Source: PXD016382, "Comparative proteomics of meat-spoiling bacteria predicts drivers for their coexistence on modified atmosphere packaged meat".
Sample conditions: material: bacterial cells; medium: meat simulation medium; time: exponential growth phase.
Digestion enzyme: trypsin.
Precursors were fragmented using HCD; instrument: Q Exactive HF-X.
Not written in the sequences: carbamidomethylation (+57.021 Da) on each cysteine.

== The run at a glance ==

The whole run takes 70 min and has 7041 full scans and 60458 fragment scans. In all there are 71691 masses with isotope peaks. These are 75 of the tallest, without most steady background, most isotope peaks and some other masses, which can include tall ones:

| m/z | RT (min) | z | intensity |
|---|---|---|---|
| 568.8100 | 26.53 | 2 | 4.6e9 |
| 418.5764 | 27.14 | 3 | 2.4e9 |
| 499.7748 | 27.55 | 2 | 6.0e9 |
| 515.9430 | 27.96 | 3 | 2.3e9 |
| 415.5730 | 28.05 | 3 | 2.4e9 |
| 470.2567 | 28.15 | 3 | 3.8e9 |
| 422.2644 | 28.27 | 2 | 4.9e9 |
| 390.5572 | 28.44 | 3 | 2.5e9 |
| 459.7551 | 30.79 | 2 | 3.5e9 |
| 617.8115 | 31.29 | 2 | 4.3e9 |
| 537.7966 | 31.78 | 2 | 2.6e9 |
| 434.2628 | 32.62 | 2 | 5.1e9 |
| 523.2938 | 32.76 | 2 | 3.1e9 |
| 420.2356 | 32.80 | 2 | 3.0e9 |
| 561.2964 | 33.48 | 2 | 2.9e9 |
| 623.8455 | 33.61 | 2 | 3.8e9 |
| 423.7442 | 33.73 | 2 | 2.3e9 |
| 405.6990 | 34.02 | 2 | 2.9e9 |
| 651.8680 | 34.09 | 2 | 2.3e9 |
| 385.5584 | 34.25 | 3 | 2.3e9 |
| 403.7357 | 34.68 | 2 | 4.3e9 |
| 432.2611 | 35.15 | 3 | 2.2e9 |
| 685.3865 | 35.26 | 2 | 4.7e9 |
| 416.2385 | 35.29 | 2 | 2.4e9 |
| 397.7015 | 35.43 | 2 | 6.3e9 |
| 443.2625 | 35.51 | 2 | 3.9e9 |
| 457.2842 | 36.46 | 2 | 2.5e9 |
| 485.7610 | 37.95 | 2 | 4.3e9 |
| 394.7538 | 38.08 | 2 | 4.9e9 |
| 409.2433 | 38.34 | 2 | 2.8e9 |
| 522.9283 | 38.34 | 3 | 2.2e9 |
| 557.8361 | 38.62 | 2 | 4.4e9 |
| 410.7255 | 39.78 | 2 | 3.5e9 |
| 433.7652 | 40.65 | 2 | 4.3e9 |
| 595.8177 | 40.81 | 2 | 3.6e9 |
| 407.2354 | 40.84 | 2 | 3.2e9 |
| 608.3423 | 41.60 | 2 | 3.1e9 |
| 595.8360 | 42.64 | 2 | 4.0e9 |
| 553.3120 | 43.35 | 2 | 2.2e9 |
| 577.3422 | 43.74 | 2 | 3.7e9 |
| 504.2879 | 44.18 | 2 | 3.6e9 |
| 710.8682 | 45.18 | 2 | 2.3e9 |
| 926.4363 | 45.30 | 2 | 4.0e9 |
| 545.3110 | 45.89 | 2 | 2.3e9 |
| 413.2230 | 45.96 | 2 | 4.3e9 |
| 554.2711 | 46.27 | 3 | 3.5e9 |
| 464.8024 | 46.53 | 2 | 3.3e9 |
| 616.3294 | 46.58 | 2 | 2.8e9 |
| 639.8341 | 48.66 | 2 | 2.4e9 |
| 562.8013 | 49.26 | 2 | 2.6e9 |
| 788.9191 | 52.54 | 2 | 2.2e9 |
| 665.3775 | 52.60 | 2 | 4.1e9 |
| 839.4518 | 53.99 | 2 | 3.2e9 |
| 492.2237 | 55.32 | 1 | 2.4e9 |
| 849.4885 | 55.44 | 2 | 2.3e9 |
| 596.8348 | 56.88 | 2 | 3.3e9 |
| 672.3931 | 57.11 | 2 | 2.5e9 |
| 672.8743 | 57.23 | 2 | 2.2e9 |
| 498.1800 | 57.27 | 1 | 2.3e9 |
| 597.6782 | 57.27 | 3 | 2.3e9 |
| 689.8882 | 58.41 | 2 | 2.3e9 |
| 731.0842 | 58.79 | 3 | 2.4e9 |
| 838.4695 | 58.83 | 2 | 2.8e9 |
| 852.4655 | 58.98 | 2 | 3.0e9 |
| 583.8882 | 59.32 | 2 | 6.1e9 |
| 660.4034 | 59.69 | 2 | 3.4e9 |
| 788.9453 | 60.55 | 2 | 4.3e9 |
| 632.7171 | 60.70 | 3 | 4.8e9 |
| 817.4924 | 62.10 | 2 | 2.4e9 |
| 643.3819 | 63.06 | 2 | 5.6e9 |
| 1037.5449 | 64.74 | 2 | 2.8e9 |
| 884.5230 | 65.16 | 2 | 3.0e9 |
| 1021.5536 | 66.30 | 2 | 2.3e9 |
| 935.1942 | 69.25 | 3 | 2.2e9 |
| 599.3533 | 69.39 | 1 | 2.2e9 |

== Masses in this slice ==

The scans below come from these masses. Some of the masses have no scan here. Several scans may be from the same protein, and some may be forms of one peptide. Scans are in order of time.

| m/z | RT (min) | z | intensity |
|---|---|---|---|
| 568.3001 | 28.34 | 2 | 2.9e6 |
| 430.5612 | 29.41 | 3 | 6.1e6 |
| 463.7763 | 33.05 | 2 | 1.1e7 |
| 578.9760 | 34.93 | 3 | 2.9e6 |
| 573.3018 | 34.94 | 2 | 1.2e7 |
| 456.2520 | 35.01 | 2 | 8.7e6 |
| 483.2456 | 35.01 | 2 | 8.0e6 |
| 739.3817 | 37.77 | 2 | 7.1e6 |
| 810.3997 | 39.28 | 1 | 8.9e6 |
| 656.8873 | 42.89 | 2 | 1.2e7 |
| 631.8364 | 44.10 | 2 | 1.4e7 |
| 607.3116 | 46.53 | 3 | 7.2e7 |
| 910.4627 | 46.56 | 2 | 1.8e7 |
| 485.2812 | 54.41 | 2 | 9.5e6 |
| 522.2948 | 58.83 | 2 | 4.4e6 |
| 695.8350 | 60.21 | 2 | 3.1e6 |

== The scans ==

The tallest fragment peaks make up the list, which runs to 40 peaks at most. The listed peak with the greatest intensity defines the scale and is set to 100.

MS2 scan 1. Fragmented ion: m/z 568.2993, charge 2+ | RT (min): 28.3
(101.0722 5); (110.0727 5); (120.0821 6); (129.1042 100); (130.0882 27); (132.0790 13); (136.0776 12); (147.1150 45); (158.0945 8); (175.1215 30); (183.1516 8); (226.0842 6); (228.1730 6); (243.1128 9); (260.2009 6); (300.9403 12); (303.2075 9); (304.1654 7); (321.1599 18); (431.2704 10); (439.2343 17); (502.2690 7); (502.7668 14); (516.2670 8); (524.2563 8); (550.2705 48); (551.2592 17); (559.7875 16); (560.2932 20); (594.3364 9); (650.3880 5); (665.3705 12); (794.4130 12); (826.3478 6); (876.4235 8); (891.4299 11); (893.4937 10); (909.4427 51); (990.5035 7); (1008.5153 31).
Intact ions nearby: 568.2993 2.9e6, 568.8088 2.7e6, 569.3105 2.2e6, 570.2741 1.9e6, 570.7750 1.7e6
ID: NQQDKDFIK - 99%
Source protein: Lipoprotein (CNY62_11720, A0A1D2LD85)
Annotated peaks:
y1 147.1150
y2 260.2009
y5 650.3880
b2 243.1128
y1-NH3 130.0882
y8-H2O 2+ 502.2690
b2-NH3 226.0842
prec-NH3 2+ 559.7875
immonium Q 101.0722
immonium F 120.0821
prec-NH3 2+ isotope 560.2932

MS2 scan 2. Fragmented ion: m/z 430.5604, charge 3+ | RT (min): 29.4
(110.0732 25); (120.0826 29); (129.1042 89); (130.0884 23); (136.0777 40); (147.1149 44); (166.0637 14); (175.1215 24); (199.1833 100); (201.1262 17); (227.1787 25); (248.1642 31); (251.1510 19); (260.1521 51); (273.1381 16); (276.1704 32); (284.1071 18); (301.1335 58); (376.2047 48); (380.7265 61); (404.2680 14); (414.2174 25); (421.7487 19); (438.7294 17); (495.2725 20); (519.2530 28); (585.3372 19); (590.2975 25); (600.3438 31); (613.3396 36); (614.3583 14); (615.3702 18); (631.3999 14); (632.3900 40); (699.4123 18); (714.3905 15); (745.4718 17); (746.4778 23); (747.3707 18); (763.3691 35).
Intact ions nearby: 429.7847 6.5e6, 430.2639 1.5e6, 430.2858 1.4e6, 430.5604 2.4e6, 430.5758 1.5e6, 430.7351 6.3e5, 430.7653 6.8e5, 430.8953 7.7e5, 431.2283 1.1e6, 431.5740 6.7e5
ID: YHLIEDDKTR - 99%
Source protein: L,D-TPase catalytic domain-containing protein (BTBSAS_40101, A0A2X0QY02)
Annotated peaks:
y1 175.1215
y2 276.1704
y3 404.2680
y4 2+ 260.1521
y6 763.3691
y7 2+ 438.7294
y8 2+ 495.2725
y9 3+ 376.2047
b2 301.1335
b3 414.2174
a2 273.1381
immonium H 110.0732
immonium Y 136.0777

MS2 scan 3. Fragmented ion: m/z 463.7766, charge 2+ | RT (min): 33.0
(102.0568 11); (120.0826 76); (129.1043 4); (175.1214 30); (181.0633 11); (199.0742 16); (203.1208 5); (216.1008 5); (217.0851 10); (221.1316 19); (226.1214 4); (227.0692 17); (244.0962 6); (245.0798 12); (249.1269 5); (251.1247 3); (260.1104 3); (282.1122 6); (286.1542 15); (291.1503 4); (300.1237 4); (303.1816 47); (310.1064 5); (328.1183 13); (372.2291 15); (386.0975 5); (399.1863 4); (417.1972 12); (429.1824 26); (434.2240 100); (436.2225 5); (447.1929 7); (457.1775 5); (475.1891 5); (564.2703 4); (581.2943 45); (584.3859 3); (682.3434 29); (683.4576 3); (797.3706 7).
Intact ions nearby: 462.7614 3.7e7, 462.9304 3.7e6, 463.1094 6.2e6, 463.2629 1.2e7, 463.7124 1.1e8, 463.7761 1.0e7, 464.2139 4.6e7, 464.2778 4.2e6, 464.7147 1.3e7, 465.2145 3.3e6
ID: NEVVIPQK - 90%
Source protein: L,D-TPase catalytic domain-containing protein (BTBSAS_40101, A0A2X0QY02)
Annotated peaks:
y3 372.2291
y5 584.3859
y6 683.4576
b2 244.0962
b2-NH3 227.0692
a2 216.1008

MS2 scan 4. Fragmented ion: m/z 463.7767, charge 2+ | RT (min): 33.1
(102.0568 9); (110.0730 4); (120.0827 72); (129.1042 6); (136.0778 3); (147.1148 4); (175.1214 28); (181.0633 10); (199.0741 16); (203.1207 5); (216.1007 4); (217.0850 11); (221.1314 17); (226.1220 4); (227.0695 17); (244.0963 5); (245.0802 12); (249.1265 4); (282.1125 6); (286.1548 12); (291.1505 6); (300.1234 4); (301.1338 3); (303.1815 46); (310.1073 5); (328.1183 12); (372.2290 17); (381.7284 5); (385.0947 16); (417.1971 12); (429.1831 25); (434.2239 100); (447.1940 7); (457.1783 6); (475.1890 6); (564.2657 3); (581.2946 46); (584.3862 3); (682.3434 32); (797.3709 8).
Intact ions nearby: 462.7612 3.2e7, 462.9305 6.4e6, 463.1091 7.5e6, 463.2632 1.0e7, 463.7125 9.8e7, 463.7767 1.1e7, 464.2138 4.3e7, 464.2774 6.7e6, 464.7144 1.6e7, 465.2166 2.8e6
The same precursor as scan 3 and at about the same time. Recurring here: scan 3's b2, y3 and y5.
ID: NEVVIPQK - 90%
Source protein: L,D-TPase catalytic domain-containing protein (BTBSAS_40101, A0A2X0QY02)
Annotated peaks:
y1 147.1148
y3 372.2290
y5 584.3862
b2 244.0963
b2-NH3 227.0695
a2 216.1007

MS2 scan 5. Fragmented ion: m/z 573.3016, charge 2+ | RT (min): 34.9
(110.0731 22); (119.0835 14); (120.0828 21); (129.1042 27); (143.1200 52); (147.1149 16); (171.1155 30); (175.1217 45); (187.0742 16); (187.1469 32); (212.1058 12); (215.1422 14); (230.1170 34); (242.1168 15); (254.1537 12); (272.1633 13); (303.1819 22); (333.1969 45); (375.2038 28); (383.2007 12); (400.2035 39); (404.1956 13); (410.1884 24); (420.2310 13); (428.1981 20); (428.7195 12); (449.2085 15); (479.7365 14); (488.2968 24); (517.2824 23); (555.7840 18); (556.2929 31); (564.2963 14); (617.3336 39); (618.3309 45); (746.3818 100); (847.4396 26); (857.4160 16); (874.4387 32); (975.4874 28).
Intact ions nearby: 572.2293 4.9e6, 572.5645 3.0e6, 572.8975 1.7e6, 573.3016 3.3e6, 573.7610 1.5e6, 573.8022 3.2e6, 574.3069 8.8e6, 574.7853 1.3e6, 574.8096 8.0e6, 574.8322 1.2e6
ID: GLTQEELAER - 99%
Source protein: Putative transcriptional regulatorCro/CI family (BTBSAS_10139, A0A1D2LEF7)
Annotated peaks:
y1 175.1217
y3 375.2038
y5 617.3336
y6 746.3818
y7 874.4387
y8 975.4874
b2 171.1155
b3 272.1633
y7-NH3 857.4160
y7-H2O 2+ 428.7195
y8-NH3 2+ 479.7365
b3-H2O 254.1537
b4-NH3 383.2007
a2 143.1200
prec-H2O 2+ 564.2963
internal LT-CO 187.1469
internal TQ-H2O 212.1058
internal LT 215.1422
internal TQ 230.1170

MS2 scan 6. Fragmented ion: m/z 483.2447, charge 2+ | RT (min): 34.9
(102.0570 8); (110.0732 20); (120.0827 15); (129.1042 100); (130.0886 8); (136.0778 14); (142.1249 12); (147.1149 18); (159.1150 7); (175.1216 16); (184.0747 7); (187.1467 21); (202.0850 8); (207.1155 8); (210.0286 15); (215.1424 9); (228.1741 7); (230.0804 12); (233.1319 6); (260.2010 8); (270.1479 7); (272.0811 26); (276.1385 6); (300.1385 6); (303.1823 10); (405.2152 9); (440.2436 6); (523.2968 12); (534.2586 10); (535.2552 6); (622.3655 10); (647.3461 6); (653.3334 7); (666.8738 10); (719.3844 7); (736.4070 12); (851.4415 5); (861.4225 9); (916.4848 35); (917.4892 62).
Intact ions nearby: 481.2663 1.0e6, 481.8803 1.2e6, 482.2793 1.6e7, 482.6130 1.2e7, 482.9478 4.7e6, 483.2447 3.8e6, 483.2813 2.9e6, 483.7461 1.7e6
ID: NDNSFQIK - 99%
Source protein: L,D-TPase catalytic domain-containing protein (BTBSAS_40101, A0A2X0QY02)
Annotated peaks:
y1 147.1149
y2 260.2010
y5 622.3655
y6 736.4070
y7 851.4415
b2 230.0804
y1-H2O 129.1042
y1-NH3 130.0886
y6-NH3 719.3844
a2 202.0850
immonium F 120.0827
Likely also present: ITSVKPTALETER [z=3] - y1 175.1216, b2 215.1424, y3 405.2152, y4 534.2586, y5 647.3461, y8 916.4848

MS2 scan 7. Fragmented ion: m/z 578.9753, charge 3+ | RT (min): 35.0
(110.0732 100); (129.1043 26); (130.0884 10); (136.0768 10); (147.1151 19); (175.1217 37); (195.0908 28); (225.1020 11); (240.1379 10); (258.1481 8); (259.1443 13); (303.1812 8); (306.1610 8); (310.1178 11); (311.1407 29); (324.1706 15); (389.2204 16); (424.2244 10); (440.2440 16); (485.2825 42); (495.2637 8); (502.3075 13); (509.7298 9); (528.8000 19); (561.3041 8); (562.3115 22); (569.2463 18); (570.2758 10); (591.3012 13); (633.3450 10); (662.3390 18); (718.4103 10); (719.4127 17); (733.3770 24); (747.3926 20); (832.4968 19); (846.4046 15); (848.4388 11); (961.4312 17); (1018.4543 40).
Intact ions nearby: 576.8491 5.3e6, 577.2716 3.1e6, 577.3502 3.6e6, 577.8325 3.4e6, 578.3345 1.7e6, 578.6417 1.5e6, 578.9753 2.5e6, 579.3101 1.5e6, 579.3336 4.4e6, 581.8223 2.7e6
ID: QKITAENTTNMLNQK at M+1 - 90%
Source protein: L,D-TPase catalytic domain-containing protein (BTBSAS_40101, A0A2X0QY02)
Annotated peaks:
y1 147.1151
y3 389.2204
y4 502.3075
y5 633.3450
y6 747.3926
y7 848.4388
y1-H2O 129.1043
y1-NH3 130.0884
y2-NH3 258.1481
y4-NH3 485.2825
b2-NH3 240.1379

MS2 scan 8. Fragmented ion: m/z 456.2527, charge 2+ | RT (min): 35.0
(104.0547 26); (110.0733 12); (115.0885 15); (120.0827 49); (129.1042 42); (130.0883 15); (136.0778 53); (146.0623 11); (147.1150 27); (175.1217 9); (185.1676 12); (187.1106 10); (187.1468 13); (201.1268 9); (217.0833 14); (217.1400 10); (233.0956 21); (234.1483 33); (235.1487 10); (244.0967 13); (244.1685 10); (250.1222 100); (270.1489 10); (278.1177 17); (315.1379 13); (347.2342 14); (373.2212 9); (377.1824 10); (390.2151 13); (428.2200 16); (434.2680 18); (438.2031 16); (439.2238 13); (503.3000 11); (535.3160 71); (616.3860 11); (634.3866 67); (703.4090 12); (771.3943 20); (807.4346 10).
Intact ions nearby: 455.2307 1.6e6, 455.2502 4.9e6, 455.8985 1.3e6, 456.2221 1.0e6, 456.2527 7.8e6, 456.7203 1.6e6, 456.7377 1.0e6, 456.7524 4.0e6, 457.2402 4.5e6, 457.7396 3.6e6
ID: NYVTSLSK - 99%
Source protein: L,D-TPase catalytic domain-containing protein (BTBSAS_40101, A0A2X0QY02)
Annotated peaks:
y1 147.1150
y2 234.1483
y3 347.2342
y4 434.2680
y5 535.3160
y6 634.3866
b2 278.1177
y1-H2O 129.1042
y1-NH3 130.0883
a2 250.1222
internal VT 201.1268
immonium Y 136.0778

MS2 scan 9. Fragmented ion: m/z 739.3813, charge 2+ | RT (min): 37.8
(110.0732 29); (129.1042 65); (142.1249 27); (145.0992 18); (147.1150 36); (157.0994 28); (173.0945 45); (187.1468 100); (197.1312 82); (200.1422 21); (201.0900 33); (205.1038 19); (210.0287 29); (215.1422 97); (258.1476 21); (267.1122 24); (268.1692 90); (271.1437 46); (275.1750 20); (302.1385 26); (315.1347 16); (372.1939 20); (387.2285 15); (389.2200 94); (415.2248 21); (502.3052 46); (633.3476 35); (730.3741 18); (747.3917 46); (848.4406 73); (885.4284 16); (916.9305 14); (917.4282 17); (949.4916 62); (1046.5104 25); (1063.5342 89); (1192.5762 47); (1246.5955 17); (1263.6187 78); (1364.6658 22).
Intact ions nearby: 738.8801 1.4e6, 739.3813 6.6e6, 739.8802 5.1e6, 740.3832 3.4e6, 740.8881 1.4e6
ID: ITAENTTNMLNQK - 99%
Source protein: L,D-TPase catalytic domain-containing protein (BTBSAS_40101, A0A2X0QY02)
Annotated peaks:
y1 147.1150
y2 275.1750
y3 389.2200
y4 502.3052
y5 633.3476
y6 747.3917
y7 848.4406
y8 949.4916
y9 1063.5342
y10 1192.5762
y11 1263.6187
y12 1364.6658
b2 215.1422
b4 415.2248
y1-H2O 129.1042
y2-NH3 258.1476
y3-NH3 372.1939
y9-NH3 1046.5104
y11-NH3 1246.5955
b2-H2O 197.1312
b3-H2O 268.1692
a2 187.1468
a4 387.2285
prec-H2O 2+ 730.3741
internal TA-CO 145.0992
internal TA 173.0945
internal AE 201.0900
internal TAE 302.1385
internal AEN 315.1347

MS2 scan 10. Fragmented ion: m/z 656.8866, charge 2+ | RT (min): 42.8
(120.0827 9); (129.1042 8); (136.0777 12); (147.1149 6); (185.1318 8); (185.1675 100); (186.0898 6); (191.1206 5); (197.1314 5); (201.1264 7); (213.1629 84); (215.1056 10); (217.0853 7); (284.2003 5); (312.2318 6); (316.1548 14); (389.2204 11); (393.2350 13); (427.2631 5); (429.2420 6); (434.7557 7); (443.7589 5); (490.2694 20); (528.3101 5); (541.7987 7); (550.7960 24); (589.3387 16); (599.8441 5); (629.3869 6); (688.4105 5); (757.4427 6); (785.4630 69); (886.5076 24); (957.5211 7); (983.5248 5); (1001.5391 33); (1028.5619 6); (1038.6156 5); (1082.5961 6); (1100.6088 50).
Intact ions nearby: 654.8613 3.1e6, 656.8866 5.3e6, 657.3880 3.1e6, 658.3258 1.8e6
ID: LVVDTPVVTGNAK - 99%
Source protein: L,D-TPase catalytic domain-containing protein (BTBSAS_40101, A0A2X0QY02)
Annotated peaks:
y1 147.1149
y4 389.2204
y5 490.2694
y6 589.3387
y7 688.4105
y8 785.4630
y8 2+ 393.2350
y9 886.5076
y9 2+ 443.7589
y10 1001.5391
y11 1100.6088
b2 213.1629
b3 312.2318
b4 427.2631
b5 528.3101
y1-H2O 129.1042
y2-NH3 201.1264
y9-H2O 2+ 434.7557
y10-H2O 983.5248
y11-H2O 1082.5961
y11-H2O 2+ 541.7987
a2 185.1675
internal NA 186.0898
internal PV 197.1314
internal VD 215.1056
internal DT 217.0853
internal VDT 316.1548

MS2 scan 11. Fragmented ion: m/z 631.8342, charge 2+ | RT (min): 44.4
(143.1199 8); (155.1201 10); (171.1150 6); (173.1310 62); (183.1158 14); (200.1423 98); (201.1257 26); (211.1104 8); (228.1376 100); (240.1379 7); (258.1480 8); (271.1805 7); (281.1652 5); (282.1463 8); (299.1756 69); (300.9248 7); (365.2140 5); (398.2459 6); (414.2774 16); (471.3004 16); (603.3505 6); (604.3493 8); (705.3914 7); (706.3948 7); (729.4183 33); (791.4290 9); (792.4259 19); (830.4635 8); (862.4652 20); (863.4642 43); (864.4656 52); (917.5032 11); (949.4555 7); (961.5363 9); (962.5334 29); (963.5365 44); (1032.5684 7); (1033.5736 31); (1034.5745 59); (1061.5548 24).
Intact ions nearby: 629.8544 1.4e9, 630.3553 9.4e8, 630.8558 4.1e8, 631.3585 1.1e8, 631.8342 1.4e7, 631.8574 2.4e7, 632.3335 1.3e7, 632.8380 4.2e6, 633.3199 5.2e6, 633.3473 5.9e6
ID: SLLGQLNQDM[Oxidation]K - 60%; alternatively another sequence or form - 40%
Source protein: GatB/YqeY domain-containing protein (yqeY, A0A1D2LUX2), if the peptide is right
Annotated peaks:
y8 949.4555
b2 201.1257
b2-H2O 183.1158
a2 173.1310

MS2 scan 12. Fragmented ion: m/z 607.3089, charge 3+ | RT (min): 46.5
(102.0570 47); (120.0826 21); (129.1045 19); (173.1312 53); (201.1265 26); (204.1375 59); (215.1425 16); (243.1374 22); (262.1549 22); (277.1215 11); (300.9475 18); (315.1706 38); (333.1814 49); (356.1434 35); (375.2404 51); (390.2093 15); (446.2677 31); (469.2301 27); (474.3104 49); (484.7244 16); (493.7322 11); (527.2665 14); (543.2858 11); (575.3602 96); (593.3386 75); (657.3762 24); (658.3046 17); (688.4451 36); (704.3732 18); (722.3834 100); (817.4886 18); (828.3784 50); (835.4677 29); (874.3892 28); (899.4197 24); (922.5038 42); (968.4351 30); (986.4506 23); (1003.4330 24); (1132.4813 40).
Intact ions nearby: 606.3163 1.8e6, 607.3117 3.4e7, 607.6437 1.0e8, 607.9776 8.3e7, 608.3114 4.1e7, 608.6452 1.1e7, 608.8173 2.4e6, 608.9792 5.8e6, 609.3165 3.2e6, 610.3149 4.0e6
ID: KGDELDSEEELTVLSR - 99%
Source protein: GatB/YqeY domain-containing protein (yqeY, A0A1D2LUX2)
Annotated peaks:
y2 262.1549
y3 375.2404
y4 474.3104
y5 575.3602
y6 688.4451
y7 817.4886
b5 543.2858
b8 874.3892
b9 1003.4330
b10 1132.4813
immonium E 102.0570
Likely also present: MSHISTGGGASLEFIEGK [z=3] - y2 204.1375, y3 333.1814, b3 356.1434, y4 446.2677, b4 469.2301, y5 593.3386, y6 722.3834, b9 828.3784, y7 835.4677, b10 899.4197, y8 922.5038, b11 986.4506

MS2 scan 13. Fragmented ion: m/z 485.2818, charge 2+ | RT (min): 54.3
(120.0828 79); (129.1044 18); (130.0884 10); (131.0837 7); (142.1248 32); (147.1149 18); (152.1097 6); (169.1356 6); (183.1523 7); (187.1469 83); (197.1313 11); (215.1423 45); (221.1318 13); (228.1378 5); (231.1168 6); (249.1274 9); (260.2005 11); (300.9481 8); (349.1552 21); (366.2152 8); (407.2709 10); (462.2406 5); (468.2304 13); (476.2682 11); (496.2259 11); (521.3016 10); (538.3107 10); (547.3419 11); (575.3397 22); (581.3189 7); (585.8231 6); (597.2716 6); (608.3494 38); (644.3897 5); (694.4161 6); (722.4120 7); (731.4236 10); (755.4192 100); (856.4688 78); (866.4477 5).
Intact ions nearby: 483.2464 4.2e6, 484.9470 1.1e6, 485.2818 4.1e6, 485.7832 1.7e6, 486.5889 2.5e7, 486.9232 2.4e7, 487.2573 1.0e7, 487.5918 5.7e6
ID: ITFSNFLK - 99%
Source protein: Lipoprotein (CNY62_11720, A0A1D2LD85)
Annotated peaks:
y1 147.1149
y2 260.2005
y3 407.2709
y5 608.3494
y6 755.4192
y7 856.4688
b2 215.1423
y1-H2O 129.1044
y1-NH3 130.0884
b2-H2O 197.1313
a2 187.1469
internal TF-CO 221.1318
internal TF-H2O 231.1168
internal TF 249.1274
internal FSN 349.1552
internal SNFL 462.2406
internal FSNF 496.2259
immonium F 120.0828

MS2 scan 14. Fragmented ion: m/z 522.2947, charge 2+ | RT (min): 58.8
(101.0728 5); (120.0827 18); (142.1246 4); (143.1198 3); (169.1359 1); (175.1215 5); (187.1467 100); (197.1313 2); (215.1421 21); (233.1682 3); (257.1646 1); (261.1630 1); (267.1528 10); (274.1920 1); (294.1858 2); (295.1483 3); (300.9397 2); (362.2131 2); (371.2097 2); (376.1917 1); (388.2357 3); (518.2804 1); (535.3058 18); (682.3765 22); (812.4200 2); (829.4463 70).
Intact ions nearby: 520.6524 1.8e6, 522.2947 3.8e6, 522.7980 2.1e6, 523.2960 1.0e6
ID: TIFFFNVR - 99%
Source protein: Lipoprotein (CNY62_11720, A0A1D2LD85)
Annotated peaks:
y1 175.1215
y2 274.1920
y3 388.2357
y4 535.3058
y5 682.3765
y6 829.4463
b2 215.1421
b3 362.2131
y2-NH3 257.1646
y3-NH3 371.2097
y4-NH3 518.2804
y6-NH3 812.4200
b2-H2O 197.1313
a2 187.1467
internal IF-CO 233.1682
internal IF 261.1630
internal FF-CO 267.1528
internal FF 295.1483
immonium F 120.0827

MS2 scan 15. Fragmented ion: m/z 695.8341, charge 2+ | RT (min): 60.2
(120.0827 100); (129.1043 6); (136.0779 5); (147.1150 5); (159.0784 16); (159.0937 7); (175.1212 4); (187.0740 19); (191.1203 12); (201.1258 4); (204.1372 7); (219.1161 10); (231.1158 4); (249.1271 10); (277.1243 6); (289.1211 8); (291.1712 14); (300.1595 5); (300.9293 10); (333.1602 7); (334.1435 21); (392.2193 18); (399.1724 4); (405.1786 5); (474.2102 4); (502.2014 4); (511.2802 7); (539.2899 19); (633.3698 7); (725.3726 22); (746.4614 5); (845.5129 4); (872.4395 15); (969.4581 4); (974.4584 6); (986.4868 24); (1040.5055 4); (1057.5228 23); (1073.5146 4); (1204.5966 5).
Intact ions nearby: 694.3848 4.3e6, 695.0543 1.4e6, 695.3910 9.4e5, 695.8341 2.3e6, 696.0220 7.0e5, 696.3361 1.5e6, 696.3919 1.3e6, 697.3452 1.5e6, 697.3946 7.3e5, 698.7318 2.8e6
ID: DAFANFWFTSGK - 99%
Source protein: Lipoprotein (CNY62_11720, A0A1D2LD85)
Annotated peaks:
y1 147.1150
y2 204.1372
y3 291.1712
y4 392.2193
y5 539.2899
y6 725.3726
y7 872.4395
y8 986.4868
y9 1057.5228
y10 1204.5966
b2 187.0740
b3 334.1435
b4 405.1786
y1-H2O 129.1043
y8-NH3 969.4581
y9-NH3 1040.5055
b5-NH3 502.2014
a2 159.0784
internal AF-CO 191.1203
internal AF 219.1161
internal FT-H2O 231.1158
internal FT 249.1271
internal FAN 333.1602
immonium F 120.0827
immonium W 159.0937

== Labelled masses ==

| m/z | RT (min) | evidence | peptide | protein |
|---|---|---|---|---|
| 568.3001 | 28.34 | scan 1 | NQQDKDFIK | Lipoprotein (A0A1D2LD85) |
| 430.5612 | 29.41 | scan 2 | YHLIEDDKTR | L,D-TPase catalytic domain-containing protein (A0A2X0QY02) |
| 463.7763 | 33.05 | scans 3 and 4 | NEVVIPQK | L,D-TPase catalytic domain-containing protein (A0A2X0QY02) |
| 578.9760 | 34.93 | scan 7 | QKITAENTTNMLNQK at M+1 | L,D-TPase catalytic domain-containing protein (A0A2X0QY02) |
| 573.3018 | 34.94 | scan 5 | GLTQEELAER | Putative transcriptional regulatorCro/CI family (A0A1D2LEF7) |
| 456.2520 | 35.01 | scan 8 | NYVTSLSK | L,D-TPase catalytic domain-containing protein (A0A2X0QY02) |
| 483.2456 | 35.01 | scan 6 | NDNSFQIK | L,D-TPase catalytic domain-containing protein (A0A2X0QY02) |
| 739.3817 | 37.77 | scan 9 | ITAENTTNMLNQK | L,D-TPase catalytic domain-containing protein (A0A2X0QY02) |
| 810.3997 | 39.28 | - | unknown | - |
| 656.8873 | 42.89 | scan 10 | LVVDTPVVTGNAK | L,D-TPase catalytic domain-containing protein (A0A2X0QY02) |
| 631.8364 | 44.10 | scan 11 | SLLGQLNQDM[Oxidation]K (uncertain) | yqeY, if the peptide is right |
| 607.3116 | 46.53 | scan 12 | KGDELDSEEELTVLSR | yqeY |
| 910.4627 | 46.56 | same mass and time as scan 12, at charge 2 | KGDELDSEEELTVLSR | yqeY |
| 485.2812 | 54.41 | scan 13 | ITFSNFLK | Lipoprotein (A0A1D2LD85) |
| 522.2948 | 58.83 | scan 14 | TIFFFNVR | Lipoprotein (A0A1D2LD85) |
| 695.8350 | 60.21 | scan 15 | DAFANFWFTSGK | Lipoprotein (A0A1D2LD85) |

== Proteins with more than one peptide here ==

- Scans 1, 13, 14 and 15: 4 peptides of Lipoprotein (CNY62_11720, A0A1D2LD85). These scans cover residues 92-103, 160-176 and 180-187 of its 191 residues.
- Scans 2, 3, 4, 6, 7, 8, 9 and 10: 7 peptides of L,D-TPase catalytic domain-containing protein (BTBSAS_40101, A0A2X0QY02). These scans cover residues 63-72, 110-124, 151-158, 226-233, 256-263 and 353-365 of its 454 residues.